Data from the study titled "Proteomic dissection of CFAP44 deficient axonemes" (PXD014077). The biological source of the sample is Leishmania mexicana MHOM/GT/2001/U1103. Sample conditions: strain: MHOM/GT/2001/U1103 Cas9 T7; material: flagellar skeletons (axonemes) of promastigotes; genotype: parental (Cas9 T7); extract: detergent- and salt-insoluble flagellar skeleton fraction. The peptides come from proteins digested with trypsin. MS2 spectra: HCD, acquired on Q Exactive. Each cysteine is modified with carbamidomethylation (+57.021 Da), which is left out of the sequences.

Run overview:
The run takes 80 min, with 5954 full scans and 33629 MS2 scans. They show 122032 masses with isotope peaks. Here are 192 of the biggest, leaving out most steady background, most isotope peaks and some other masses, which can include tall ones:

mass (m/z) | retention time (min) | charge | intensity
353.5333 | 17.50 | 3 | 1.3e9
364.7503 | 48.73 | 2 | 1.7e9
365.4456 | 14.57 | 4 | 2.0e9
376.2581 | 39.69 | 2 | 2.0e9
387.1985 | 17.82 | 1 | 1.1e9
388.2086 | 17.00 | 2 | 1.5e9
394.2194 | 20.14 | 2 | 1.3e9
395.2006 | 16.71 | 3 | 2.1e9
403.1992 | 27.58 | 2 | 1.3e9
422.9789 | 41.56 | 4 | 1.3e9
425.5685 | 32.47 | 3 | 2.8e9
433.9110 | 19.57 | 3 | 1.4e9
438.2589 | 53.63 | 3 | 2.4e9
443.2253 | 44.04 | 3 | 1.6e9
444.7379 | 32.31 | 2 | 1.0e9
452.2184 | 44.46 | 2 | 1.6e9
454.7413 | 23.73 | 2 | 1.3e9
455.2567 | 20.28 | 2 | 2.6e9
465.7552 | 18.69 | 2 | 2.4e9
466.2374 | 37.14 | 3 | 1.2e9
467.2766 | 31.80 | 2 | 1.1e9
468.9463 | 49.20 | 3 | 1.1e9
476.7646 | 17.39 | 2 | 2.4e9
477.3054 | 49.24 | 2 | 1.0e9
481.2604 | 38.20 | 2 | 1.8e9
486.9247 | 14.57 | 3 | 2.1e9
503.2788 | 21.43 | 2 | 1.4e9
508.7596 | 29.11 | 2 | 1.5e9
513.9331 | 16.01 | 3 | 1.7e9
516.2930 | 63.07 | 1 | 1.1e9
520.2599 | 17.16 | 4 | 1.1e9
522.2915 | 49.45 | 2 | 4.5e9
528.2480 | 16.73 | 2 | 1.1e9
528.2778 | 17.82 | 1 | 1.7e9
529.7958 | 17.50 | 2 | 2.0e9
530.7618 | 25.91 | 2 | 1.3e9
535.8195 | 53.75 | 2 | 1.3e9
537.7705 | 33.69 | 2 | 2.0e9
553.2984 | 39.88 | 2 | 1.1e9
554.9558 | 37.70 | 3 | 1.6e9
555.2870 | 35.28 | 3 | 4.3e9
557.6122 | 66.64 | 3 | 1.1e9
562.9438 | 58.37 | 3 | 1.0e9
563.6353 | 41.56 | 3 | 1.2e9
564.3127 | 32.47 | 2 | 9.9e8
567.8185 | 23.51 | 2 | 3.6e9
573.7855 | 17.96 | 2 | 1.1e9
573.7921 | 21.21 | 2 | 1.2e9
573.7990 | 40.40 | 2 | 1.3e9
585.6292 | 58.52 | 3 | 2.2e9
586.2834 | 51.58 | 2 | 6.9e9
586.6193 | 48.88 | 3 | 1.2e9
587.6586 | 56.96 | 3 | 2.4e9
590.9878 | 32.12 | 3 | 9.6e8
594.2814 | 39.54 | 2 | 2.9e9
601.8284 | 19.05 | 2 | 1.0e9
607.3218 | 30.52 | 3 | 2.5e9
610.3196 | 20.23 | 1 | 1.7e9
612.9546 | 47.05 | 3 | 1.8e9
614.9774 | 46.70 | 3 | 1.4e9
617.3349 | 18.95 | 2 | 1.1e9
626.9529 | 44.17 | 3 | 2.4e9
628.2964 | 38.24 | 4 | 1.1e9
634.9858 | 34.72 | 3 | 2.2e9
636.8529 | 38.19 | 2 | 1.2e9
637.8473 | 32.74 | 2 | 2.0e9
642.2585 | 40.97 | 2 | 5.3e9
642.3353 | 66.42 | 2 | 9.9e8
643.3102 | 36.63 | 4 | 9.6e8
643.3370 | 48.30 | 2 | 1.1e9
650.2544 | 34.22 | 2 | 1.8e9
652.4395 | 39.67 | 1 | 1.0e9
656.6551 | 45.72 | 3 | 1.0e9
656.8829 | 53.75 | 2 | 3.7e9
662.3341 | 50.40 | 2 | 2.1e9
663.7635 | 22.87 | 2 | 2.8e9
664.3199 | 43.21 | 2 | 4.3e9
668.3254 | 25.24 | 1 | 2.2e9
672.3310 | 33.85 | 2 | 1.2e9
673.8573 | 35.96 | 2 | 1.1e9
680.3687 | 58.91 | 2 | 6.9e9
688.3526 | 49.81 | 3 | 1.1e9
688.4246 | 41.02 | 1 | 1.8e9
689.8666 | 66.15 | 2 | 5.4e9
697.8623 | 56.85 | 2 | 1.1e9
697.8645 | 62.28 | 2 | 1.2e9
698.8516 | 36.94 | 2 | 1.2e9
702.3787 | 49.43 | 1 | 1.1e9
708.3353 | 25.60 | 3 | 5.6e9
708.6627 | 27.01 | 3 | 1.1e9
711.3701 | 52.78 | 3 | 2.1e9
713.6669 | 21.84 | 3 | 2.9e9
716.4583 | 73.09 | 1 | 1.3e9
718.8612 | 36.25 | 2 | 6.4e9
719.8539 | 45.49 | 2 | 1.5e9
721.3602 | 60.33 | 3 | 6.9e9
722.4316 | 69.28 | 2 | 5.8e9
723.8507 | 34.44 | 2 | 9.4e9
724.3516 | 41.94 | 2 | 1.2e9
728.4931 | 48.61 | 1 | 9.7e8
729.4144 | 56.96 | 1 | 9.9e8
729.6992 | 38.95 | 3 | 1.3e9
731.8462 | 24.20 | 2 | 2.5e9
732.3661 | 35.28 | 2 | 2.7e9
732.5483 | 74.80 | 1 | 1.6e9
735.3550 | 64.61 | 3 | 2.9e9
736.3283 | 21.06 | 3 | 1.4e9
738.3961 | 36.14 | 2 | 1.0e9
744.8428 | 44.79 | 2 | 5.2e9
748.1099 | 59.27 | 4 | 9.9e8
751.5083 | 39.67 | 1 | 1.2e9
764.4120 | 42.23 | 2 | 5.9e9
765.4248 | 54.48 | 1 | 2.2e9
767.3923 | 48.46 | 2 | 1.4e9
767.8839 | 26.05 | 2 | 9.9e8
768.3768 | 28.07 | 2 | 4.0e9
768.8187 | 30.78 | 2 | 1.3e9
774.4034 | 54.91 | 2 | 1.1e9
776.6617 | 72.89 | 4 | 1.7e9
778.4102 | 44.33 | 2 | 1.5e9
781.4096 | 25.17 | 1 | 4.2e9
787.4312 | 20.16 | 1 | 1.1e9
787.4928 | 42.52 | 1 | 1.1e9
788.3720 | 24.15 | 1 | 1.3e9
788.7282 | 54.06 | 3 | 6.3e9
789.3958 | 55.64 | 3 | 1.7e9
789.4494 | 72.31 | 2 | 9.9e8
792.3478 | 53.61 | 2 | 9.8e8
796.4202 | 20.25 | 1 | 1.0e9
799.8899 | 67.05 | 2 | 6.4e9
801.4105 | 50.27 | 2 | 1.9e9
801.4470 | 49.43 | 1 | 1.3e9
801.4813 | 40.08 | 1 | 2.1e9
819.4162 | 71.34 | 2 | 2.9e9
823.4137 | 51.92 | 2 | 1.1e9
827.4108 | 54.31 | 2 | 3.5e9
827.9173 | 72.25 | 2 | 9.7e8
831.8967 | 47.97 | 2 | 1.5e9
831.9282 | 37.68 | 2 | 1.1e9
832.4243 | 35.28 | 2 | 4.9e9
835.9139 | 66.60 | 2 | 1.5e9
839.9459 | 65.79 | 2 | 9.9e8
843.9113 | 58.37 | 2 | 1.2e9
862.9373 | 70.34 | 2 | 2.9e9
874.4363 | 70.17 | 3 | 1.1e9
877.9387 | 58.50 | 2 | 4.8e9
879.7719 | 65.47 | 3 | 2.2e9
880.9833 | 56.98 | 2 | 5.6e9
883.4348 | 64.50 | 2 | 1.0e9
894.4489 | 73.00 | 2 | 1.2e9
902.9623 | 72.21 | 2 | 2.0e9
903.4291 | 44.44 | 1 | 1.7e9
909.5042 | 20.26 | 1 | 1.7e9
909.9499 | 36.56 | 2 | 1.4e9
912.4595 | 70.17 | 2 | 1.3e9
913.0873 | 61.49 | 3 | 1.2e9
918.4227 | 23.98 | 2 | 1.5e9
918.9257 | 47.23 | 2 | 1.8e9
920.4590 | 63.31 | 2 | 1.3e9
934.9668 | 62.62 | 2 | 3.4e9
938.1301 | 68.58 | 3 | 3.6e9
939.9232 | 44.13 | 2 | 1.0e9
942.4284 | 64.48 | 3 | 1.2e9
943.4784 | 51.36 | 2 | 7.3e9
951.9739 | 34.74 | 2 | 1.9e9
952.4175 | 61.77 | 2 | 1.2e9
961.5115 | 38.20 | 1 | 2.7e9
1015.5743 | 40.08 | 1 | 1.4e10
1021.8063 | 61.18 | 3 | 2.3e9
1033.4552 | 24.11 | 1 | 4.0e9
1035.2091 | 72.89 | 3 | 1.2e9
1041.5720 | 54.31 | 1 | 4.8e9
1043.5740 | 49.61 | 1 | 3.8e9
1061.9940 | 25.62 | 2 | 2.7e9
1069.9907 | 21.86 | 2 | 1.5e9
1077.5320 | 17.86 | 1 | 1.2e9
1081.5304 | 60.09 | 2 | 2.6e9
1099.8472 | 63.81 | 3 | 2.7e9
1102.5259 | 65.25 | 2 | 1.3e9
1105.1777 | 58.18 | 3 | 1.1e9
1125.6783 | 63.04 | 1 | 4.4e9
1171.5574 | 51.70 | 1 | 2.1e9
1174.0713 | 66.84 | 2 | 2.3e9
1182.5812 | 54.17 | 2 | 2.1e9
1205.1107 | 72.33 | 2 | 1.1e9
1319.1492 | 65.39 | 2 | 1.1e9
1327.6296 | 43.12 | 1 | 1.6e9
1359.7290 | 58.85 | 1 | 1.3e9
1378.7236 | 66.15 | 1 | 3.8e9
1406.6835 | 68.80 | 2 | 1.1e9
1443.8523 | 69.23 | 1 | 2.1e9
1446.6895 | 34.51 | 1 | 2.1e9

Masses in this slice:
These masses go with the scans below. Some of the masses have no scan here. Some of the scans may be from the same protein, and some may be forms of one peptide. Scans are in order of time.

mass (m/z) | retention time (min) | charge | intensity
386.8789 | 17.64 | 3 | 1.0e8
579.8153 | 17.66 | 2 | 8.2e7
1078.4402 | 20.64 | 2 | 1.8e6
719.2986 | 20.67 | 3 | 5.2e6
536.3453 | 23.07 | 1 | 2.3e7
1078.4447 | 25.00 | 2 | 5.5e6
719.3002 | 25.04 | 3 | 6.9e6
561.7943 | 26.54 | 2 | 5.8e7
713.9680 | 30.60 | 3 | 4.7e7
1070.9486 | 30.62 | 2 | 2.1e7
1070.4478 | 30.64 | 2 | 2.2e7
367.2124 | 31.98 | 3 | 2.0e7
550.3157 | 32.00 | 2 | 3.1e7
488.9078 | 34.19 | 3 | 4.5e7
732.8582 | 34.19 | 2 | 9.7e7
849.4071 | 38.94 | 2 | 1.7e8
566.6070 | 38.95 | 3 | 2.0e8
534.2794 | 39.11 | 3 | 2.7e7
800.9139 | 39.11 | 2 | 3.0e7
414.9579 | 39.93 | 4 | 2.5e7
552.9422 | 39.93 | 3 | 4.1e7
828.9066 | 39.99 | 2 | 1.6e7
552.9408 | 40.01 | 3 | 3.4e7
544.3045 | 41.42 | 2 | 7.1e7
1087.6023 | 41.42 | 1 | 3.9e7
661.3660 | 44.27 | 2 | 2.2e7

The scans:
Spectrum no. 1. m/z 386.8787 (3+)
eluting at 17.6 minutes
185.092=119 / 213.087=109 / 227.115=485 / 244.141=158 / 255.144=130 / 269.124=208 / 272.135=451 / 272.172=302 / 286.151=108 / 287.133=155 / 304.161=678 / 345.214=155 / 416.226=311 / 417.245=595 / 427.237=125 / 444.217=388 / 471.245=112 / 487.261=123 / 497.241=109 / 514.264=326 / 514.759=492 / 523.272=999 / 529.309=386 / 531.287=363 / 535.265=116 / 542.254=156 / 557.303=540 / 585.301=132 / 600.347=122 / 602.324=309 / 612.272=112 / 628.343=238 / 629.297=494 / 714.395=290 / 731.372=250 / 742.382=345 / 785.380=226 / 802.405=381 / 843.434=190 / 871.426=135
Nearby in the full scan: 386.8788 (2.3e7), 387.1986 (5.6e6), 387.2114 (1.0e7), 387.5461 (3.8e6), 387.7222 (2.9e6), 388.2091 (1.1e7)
ID: ISRAEANIER
Match confidence: 99%
Competing matches: none in contention
Ions assigned: [(304.161, "y2"), (417.245, "y3"), (531.287, "y4"), (602.324, "y5"), (731.372, "y6"), (802.405, "y7"), (523.272, "y9 2+"), (557.303, "b5"), (628.343, "b6"), (742.382, "b7"), (286.151, "y2-H2O"), (287.133, "y2-NH3"), (514.264, "y4-NH3"), (585.301, "y5-NH3"), (785.380, "y7-NH3"), (471.245, "y8-NH3 2+"), (514.759, "y9-NH3 2+"), (529.309, "a5"), (600.347, "a6"), (244.141, "internal SR"), (444.217, "internal SRAE")]

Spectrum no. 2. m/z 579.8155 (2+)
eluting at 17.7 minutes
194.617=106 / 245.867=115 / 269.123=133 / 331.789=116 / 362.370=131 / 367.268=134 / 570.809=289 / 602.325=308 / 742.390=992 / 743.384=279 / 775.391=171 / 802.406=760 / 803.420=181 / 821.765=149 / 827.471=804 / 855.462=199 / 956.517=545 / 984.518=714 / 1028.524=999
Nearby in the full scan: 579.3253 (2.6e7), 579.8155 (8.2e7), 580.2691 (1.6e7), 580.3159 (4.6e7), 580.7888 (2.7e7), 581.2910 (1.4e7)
Same neutral mass as scan 1, at another charge and at about the same time. Recurring here: that scan's b7, y5 and y7.
ID: ISRAEANIER
Match confidence: 99%
Competing matches: none in contention
Ions assigned: [(602.325, "y5"), (802.406, "y7"), (742.390, "b7"), (855.462, "b8"), (984.518, "b9"), (1028.524, "y9-NH3"), (827.471, "a8"), (956.517, "a9"), (570.809, "p-H2O 2+")]

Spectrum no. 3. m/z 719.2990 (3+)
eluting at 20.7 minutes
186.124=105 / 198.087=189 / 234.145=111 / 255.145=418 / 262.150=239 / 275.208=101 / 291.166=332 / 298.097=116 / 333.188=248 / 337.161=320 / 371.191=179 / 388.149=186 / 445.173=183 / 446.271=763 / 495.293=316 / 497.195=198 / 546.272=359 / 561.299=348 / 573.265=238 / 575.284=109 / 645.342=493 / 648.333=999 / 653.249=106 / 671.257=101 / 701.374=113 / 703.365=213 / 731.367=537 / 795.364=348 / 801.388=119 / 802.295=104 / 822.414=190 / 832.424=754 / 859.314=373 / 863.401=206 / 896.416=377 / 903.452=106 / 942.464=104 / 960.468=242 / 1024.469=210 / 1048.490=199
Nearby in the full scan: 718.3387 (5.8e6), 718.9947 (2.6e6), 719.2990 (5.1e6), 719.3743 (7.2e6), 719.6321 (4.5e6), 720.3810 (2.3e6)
ID: AQHCSSMGASDGATM[Oxidation]SDLASR
Match confidence: 99%
Competing matches: none in contention
Ions assigned: [(262.150, "y2"), (333.188, "y3"), (446.271, "y4"), (561.299, "y5"), (648.333, "y6"), (795.364, "y7"), (896.416, "y8"), (1024.469, "y10"), (337.161, "b3"), (497.195, "b4"), (671.257, "b6"), (802.295, "b7"), (859.314, "b8"), (731.367, "y7-CH4SO"), (903.452, "y9-CH4SO"), (960.468, "y10-CH4SO"), (653.249, "b6-H2O"), (298.097, "internal HC")]

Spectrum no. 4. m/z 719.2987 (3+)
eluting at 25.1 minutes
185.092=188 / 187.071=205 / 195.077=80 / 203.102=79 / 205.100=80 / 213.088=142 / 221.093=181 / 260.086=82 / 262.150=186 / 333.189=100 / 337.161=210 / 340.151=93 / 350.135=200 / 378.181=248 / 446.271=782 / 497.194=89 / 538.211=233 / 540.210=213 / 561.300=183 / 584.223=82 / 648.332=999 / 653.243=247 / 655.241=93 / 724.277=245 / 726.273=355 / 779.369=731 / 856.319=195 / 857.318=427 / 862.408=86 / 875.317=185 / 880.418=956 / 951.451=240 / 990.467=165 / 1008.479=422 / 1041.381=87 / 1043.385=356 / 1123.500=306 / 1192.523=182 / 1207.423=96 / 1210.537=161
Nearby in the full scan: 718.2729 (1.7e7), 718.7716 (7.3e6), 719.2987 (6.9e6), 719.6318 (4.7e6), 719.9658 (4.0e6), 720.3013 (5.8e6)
Same precursor as scan 3, but 4 min later. A modification may sit on another residue here, which would move the fragments between the two sites. Shared peaks include that scan's b3, b4, y2, y3, y4, y5 and y6.
ID: AQHCSSM[Oxidation]GASDGATMSDLASR
Match confidence: 99%
Competing matches: none in contention
Ions assigned: [(262.150, "y2"), (333.189, "y3"), (446.271, "y4"), (561.300, "y5"), (648.332, "y6"), (779.369, "y7"), (880.418, "y8"), (951.451, "y9"), (1008.479, "y10"), (1123.500, "y11"), (1210.537, "y12"), (337.161, "b3"), (497.194, "b4"), (584.223, "b5"), (875.317, "b8"), (862.408, "y8-H2O"), (990.467, "y10-H2O"), (1192.523, "y12-H2O"), (653.243, "b6-H2O"), (260.086, "internal SDG")]
Likely also present: ETYGEMADCCAK (2+), giving y3 378.181, y4 538.211, y6 724.277, y9 1041.381

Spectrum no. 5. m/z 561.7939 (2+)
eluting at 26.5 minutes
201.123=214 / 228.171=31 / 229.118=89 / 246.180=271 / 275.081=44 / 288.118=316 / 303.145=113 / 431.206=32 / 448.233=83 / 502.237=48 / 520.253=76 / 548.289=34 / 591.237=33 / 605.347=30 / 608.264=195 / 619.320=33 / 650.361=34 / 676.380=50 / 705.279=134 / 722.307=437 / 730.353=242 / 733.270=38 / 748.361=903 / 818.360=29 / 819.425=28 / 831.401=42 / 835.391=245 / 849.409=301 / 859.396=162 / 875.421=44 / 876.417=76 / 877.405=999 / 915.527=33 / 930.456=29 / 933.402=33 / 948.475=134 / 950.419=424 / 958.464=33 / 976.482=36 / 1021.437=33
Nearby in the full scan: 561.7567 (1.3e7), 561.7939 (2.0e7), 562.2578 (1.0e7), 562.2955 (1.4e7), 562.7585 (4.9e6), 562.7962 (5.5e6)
ID: EAYRLDEVK
Match confidence: 80%
Competing matches: none of these - 20%
Ions assigned: [(246.180, "y2"), (520.253, "b4"), (748.361, "b6"), (877.405, "b7"), (976.482, "b8"), (228.171, "y2-H2O"), (502.237, "b4-H2O"), (730.353, "b6-H2O"), (859.396, "b7-H2O"), (958.464, "b8-H2O"), (849.409, "a7"), (948.475, "a8"), (201.123, "internal LD-CO"), (229.118, "internal LD")]
Likely also present: TADINCCLR (2+), giving b3 288.118, y3 448.233, y4 608.264, y5 722.307, y6 835.391, y7 950.419

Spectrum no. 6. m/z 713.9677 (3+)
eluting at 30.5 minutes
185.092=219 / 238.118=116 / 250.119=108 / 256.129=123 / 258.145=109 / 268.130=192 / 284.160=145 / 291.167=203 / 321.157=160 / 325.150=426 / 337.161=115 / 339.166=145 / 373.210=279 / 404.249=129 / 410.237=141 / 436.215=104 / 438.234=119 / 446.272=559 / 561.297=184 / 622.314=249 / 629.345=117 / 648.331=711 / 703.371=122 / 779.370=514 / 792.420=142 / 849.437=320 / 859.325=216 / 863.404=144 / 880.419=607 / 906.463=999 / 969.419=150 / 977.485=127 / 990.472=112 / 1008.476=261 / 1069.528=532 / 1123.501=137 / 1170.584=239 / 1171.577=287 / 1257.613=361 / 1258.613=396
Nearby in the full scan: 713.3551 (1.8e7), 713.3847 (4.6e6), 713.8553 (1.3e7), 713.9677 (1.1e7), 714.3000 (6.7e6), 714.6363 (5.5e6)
Against scan 4, the neutral mass is about 15.99 Da lighter. The peaks in common include that scan's b3, y4, y5, y6, y7, y8, y10 and y11. Moved by the same mass: that scan's b8 to 859.325.
ID: AQHCSSMGASDGATMSDLASR
Match confidence: 90%
Competing matches: none in contention
Ions assigned: [(446.272, "y4"), (561.297, "y5"), (648.331, "y6"), (779.370, "y7"), (880.419, "y8"), (1008.476, "y10"), (1123.501, "y11"), (337.161, "b3"), (859.325, "b8"), (990.472, "y10-H2O")]
Likely also present: APSTYGGGLSVSSSR (2+), giving b3 256.129, y4 436.215, y6 622.314, y8 792.420, y9 849.437, y10 906.463, y11 1069.528

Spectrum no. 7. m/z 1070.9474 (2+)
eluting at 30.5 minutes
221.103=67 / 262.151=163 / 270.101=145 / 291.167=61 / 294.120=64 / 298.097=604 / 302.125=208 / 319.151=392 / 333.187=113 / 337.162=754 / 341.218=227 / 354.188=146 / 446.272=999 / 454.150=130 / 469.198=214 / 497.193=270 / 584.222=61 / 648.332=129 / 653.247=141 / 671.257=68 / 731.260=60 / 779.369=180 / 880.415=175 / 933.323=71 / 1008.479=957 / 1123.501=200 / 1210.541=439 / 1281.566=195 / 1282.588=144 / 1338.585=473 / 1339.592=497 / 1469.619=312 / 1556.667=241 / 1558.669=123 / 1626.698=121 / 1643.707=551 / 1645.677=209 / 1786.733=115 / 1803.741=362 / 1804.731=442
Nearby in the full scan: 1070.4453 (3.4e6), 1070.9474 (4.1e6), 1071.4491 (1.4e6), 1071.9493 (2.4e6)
ID: AQHCSSMGASDGATMSDLASR selected as M+1
Match confidence: 99%
Competing matches: none in contention
Ions assigned: [(262.151, "y2"), (333.187, "y3"), (446.272, "y4"), (648.332, "y6"), (779.369, "y7"), (880.415, "y8"), (1008.479, "y10"), (1123.501, "y11"), (1210.541, "y12"), (1281.566, "y13"), (1338.585, "y14"), (1469.619, "y15"), (1556.667, "y16"), (1643.707, "y17"), (1803.741, "y18"), (337.162, "b3"), (497.193, "b4"), (584.222, "b5"), (671.257, "b6"), (1626.698, "y17-NH3"), (1786.733, "y18-NH3"), (319.151, "b3-H2O"), (653.247, "b6-H2O"), (469.198, "a4"), (270.101, "internal HC-CO"), (298.097, "internal HC"), (1339.592, "y14 13C"), (1804.731, "y18 13C")]

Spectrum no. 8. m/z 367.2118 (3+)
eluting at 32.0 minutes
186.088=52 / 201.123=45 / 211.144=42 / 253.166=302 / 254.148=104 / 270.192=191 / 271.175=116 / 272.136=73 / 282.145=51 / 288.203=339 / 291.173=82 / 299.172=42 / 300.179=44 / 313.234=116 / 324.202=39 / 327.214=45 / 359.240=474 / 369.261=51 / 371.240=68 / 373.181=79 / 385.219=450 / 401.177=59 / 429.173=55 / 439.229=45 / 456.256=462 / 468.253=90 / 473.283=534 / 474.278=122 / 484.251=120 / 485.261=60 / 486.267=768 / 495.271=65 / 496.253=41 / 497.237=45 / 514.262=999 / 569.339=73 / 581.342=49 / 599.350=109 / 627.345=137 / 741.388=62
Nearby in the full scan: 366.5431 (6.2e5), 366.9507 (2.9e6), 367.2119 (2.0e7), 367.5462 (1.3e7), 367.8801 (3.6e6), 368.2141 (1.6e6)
ID: LRDELNALR
Match confidence: 99%
Competing matches: none in contention
Ions assigned: [(288.203, "y2"), (359.240, "y3"), (473.283, "y4"), (270.192, "b2"), (385.219, "b3"), (514.262, "b4"), (627.345, "b5"), (741.388, "b6"), (271.175, "y2-NH3"), (456.256, "y4-NH3"), (569.339, "y5-NH3"), (485.261, "y8-NH3 2+"), (253.166, "b2-NH3"), (496.253, "b4-H2O"), (497.237, "b4-NH3"), (486.267, "a4"), (599.350, "a5"), (186.088, "internal NA"), (272.136, "internal RD"), (299.172, "internal LNA"), (401.177, "internal RDE")]

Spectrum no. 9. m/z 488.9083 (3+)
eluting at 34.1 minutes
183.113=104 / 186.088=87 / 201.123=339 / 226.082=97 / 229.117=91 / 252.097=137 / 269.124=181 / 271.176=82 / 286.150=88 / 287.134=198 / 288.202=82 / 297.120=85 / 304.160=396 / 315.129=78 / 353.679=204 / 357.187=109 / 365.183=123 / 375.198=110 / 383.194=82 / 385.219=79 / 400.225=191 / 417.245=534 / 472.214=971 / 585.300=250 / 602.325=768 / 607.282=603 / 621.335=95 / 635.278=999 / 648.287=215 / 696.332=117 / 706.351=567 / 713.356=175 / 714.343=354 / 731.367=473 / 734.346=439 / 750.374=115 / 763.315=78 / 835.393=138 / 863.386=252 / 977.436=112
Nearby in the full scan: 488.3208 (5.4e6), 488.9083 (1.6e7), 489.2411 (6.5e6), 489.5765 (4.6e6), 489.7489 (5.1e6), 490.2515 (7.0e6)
ID: AERDYVENALER
Match confidence: 99%
Competing matches: none in contention
Ions assigned: [(304.160, "y2"), (417.245, "y3"), (602.325, "y5"), (731.367, "y6"), (357.187, "b3"), (472.214, "b4"), (635.278, "b5"), (734.346, "b6"), (863.386, "b7"), (977.436, "b8"), (286.150, "y2-H2O"), (287.134, "y2-NH3"), (585.300, "y5-NH3"), (713.356, "y6-H2O"), (714.343, "y6-NH3"), (607.282, "a5"), (706.351, "a6"), (835.393, "a7"), (186.088, "internal NA"), (201.123, "internal VE-CO"), (229.117, "internal VE"), (297.120, "internal ENA-H2O"), (315.129, "internal ENA")]

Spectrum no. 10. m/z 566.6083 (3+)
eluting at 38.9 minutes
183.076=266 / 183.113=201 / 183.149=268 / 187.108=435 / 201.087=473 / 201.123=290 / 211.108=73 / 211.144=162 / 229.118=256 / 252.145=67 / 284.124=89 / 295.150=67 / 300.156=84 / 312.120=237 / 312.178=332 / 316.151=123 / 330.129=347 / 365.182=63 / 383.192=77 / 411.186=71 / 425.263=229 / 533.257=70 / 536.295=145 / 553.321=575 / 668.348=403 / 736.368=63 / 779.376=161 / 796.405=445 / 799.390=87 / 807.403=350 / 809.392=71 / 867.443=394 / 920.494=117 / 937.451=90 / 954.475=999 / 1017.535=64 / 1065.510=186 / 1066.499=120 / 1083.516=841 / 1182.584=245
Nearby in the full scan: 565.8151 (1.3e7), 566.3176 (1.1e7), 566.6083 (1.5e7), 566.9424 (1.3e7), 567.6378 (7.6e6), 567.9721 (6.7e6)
ID: SVEAEVESAQDQLHR
Match confidence: 99%
Competing matches: none in contention
Ions assigned: [(312.178, "y2"), (425.263, "y3"), (553.321, "y4"), (668.348, "y5"), (796.405, "y6"), (867.443, "y7"), (954.475, "y8"), (1083.516, "y9"), (1182.584, "y10"), (187.108, "b2"), (316.151, "b3"), (295.150, "y2-NH3"), (536.295, "y4-NH3"), (779.376, "y6-NH3"), (937.451, "y8-NH3"), (1065.510, "y9-H2O"), (1066.499, "y9-NH3"), (533.257, "y9-H2O 2+"), (183.076, "internal EA-H2O"), (201.087, "internal EA"), (201.123, "internal VE-CO"), (211.108, "internal VE-H2O"), (229.118, "internal VE"), (300.156, "internal VEA"), (312.120, "internal EAE-H2O"), (330.129, "internal EAE")]

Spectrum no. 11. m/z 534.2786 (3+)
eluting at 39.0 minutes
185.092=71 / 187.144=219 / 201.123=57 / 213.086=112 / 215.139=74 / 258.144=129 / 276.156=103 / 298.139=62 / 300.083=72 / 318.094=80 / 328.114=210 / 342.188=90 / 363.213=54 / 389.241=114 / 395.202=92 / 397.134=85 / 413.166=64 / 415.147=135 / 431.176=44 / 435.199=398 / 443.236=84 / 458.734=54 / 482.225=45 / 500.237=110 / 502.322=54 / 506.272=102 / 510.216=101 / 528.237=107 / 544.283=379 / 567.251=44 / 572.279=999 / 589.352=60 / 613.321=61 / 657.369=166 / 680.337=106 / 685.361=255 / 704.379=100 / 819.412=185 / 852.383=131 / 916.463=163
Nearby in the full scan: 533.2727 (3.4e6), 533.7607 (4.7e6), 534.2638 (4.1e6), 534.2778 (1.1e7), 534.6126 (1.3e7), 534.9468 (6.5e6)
ID: ANRTELPDDSLLEK
Match confidence: 99%
Competing matches: none in contention
Ions assigned: [(276.156, "y2"), (389.241, "y3"), (502.322, "y4"), (589.352, "y5"), (704.379, "y6"), (819.412, "y7"), (916.463, "y8"), (458.734, "y8 2+"), (342.188, "b3"), (443.236, "b4"), (572.279, "b5"), (685.361, "b6"), (258.144, "y2-H2O"), (506.272, "y9-H2O 2+"), (544.283, "a5"), (657.369, "a6"), (185.092, "internal PD-CO"), (201.123, "internal SL"), (213.086, "internal PD"), (300.083, "internal DDS-H2O"), (318.094, "internal DDS"), (328.114, "internal PDD"), (415.147, "internal PDDS"), (431.176, "internal DDSL")]

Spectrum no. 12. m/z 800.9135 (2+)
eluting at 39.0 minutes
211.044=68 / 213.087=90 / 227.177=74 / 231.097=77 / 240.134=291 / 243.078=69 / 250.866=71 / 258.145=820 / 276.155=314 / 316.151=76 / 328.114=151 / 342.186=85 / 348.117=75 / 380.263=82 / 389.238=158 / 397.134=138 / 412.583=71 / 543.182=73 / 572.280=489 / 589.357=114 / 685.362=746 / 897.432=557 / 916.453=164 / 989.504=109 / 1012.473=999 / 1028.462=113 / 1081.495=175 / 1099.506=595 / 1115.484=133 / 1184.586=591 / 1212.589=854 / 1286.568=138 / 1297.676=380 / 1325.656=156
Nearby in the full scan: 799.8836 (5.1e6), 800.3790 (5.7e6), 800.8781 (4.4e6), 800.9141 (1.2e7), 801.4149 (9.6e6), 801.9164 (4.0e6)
The same neutral mass as scan 11, in a different charge state and at about the same time. Recurring here: that scan's b3, b5, b6, y2, y3, y5 and y8.
ID: ANRTELPDDSLLEK
Match confidence: 99%
Competing matches: none in contention
Ions assigned: [(276.155, "y2"), (389.238, "y3"), (589.357, "y5"), (916.453, "y8"), (342.186, "b3"), (572.280, "b5"), (685.362, "b6"), (897.432, "b8"), (1012.473, "b9"), (1099.506, "b10"), (1212.589, "b11"), (1325.656, "b12"), (258.145, "y2-H2O"), (1081.495, "b10-H2O"), (1184.586, "a11"), (1297.676, "a12"), (213.087, "internal PD"), (227.177, "internal LL"), (231.097, "internal TE"), (316.151, "internal DSL"), (328.114, "internal PDD")]

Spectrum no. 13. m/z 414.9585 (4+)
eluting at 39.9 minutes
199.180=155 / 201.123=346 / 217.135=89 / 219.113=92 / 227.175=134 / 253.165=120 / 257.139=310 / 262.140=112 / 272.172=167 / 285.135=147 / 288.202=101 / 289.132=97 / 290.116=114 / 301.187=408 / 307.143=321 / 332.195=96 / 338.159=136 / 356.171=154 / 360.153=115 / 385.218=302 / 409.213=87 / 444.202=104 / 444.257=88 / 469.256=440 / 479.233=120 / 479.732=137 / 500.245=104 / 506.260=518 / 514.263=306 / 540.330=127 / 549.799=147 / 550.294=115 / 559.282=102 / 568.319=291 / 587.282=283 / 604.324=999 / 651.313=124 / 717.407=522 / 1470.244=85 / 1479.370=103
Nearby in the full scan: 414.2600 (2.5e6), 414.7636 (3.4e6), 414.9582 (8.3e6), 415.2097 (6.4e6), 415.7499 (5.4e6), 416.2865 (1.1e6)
ID: DLRDSIERLDHCK
Match confidence: 99%
Competing matches: none in contention
Ions assigned: [(307.143, "y2"), (444.202, "y3"), (479.233, "y7 2+"), (385.218, "b3"), (500.245, "b4"), (587.282, "b5"), (549.799, "b9 2+"), (289.132, "y2-H2O"), (290.116, "y2-NH3"), (285.135, "b5-H2O 2+"), (201.123, "a2"), (559.282, "a5"), (514.263, "internal ERLD"), (479.732, "y7 2+ 13C")]

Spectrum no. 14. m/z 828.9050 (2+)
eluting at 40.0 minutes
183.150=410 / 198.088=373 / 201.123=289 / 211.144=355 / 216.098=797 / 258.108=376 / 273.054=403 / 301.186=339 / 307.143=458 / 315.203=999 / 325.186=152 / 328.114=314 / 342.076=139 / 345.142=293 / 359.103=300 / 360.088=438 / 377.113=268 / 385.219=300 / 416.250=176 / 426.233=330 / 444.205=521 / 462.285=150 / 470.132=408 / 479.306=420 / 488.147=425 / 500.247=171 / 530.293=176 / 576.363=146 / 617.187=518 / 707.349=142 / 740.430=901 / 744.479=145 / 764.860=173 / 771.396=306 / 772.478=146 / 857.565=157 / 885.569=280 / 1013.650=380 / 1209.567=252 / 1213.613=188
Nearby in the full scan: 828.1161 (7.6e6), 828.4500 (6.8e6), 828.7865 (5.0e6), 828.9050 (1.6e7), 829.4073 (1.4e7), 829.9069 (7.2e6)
Same neutral mass as scan 13, at another charge and at about the same time. Recurring here: scan 13's b3, b4, y2 and y3.
ID: DLRDSIERLDHCK
Match confidence: 90%
Competing matches: none in contention
Ions assigned: [(307.143, "y2"), (444.205, "y3"), (771.396, "y12 2+"), (385.219, "b3"), (500.247, "b4"), (1213.613, "b10"), (201.123, "a2")]

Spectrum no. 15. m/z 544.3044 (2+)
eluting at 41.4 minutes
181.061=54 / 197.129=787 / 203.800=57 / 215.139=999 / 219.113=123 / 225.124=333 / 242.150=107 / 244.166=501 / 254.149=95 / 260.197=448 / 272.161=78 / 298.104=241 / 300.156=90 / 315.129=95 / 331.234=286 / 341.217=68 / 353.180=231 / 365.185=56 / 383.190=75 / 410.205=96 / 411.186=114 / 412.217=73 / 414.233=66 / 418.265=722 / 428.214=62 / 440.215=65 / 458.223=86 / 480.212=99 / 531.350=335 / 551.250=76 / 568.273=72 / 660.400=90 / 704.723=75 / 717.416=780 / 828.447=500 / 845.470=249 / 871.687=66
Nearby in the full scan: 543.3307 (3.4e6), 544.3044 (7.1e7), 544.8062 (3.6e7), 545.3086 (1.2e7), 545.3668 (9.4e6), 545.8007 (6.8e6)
ID: ELQGELSALK
Match confidence: 99%
Competing matches: none in contention
Ions assigned: [(260.197, "y2"), (331.234, "y3"), (418.265, "y4"), (531.350, "y5"), (660.400, "y6"), (717.416, "y7"), (845.470, "y8"), (428.214, "b4"), (828.447, "y8-NH3"), (414.233, "y8-H2O 2+"), (225.124, "b2-H2O"), (353.180, "b3-H2O"), (410.205, "b4-H2O"), (411.186, "b4-NH3"), (215.139, "a2"), (242.150, "internal LQ"), (254.149, "internal LSA-H2O"), (272.161, "internal LSA"), (300.156, "internal GEL"), (315.129, "internal QGE")]

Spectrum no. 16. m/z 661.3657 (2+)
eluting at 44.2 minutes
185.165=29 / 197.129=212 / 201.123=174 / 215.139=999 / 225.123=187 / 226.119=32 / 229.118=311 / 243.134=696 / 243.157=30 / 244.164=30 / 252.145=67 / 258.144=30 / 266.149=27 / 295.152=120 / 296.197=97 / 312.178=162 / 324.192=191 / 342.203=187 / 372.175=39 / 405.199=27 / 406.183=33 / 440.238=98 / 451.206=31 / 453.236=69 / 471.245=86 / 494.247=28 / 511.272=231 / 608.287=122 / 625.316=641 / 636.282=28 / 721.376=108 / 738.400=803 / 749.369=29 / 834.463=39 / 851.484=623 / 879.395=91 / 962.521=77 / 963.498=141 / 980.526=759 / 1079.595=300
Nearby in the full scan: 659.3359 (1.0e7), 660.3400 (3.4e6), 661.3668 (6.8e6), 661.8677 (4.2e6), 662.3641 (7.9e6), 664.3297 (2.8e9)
ID: ELVELLNAQHR
Match confidence: 99%
Competing matches: none in contention
Ions assigned: [(312.178, "y2"), (440.238, "y3"), (511.272, "y4"), (625.316, "y5"), (738.400, "y6"), (851.484, "y7"), (980.526, "y8"), (1079.595, "y9"), (243.134, "b2"), (342.203, "b3"), (471.245, "b4"), (295.152, "y2-NH3"), (494.247, "y4-NH3"), (608.287, "y5-NH3"), (721.376, "y6-NH3"), (834.463, "y7-NH3"), (962.521, "y8-H2O"), (963.498, "y8-NH3"), (225.123, "b2-H2O"), (324.192, "b3-H2O"), (453.236, "b4-H2O"), (215.139, "a2"), (201.123, "internal VE-CO"), (229.118, "internal VE"), (451.206, "internal NAQH")]

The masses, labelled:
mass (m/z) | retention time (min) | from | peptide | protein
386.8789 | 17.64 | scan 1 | ISRAEANIER | Uncharacterized protein (E9APW9)
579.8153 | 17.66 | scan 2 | ISRAEANIER | Uncharacterized protein (E9APW9)
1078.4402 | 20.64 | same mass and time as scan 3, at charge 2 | AQHCSSMGASDGATM[Oxidation]SDLASR | Uncharacterized protein (E9APW9)
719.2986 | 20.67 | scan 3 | AQHCSSMGASDGATM[Oxidation]SDLASR | Uncharacterized protein (E9APW9)
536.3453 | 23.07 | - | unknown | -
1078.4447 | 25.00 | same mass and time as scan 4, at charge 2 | AQHCSSM[Oxidation]GASDGATMSDLASR | Uncharacterized protein (E9APW9)
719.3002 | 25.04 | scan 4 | AQHCSSM[Oxidation]GASDGATMSDLASR | Uncharacterized protein (E9APW9)
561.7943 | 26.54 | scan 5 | EAYRLDEVK (uncertain) | Uncharacterized protein (E9APW9), if the peptide is right
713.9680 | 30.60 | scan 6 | AQHCSSMGASDGATMSDLASR | Uncharacterized protein (E9APW9)
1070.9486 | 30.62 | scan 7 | AQHCSSMGASDGATMSDLASR selected as M+1 | Uncharacterized protein (E9APW9)
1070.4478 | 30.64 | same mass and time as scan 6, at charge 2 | AQHCSSMGASDGATMSDLASR | Uncharacterized protein (E9APW9)
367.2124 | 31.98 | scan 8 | LRDELNALR | Uncharacterized protein (E9APW9)
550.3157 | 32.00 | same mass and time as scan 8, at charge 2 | LRDELNALR | Uncharacterized protein (E9APW9)
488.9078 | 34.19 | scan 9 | AERDYVENALER | Uncharacterized protein (E9APW9)
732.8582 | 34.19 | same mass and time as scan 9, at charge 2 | AERDYVENALER | Uncharacterized protein (E9APW9)
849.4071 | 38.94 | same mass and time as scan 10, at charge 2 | SVEAEVESAQDQLHR | Uncharacterized protein (E9APW9)
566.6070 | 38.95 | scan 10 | SVEAEVESAQDQLHR | Uncharacterized protein (E9APW9)
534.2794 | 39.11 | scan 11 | ANRTELPDDSLLEK | Uncharacterized protein (E9APW9)
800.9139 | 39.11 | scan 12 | ANRTELPDDSLLEK | Uncharacterized protein (E9APW9)
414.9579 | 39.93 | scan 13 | DLRDSIERLDHCK | Uncharacterized protein (E9APW9)
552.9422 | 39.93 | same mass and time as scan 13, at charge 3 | DLRDSIERLDHCK | Uncharacterized protein (E9APW9)
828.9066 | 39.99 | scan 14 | DLRDSIERLDHCK | Uncharacterized protein (E9APW9)
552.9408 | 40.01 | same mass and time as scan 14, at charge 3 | DLRDSIERLDHCK | Uncharacterized protein (E9APW9)
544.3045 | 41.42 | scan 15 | ELQGELSALK | Uncharacterized protein (E9APW9)
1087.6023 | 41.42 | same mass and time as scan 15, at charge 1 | ELQGELSALK | Uncharacterized protein (E9APW9)
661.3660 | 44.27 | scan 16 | ELVELLNAQHR | Uncharacterized protein (E9APW9)

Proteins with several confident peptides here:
- Scans 1, 2, 3, 4, 6, 7, 8, 9, 10, 11, 12, 13, 14, 15 and 16: 9 peptides of Uncharacterized protein (LMXM_14_1220, E9APW9). These scans cover residues 589-603, 616-660, 674-693, 713-722, 741-753 and 763-774 of its 935 residues. Scan 5 may belong here too.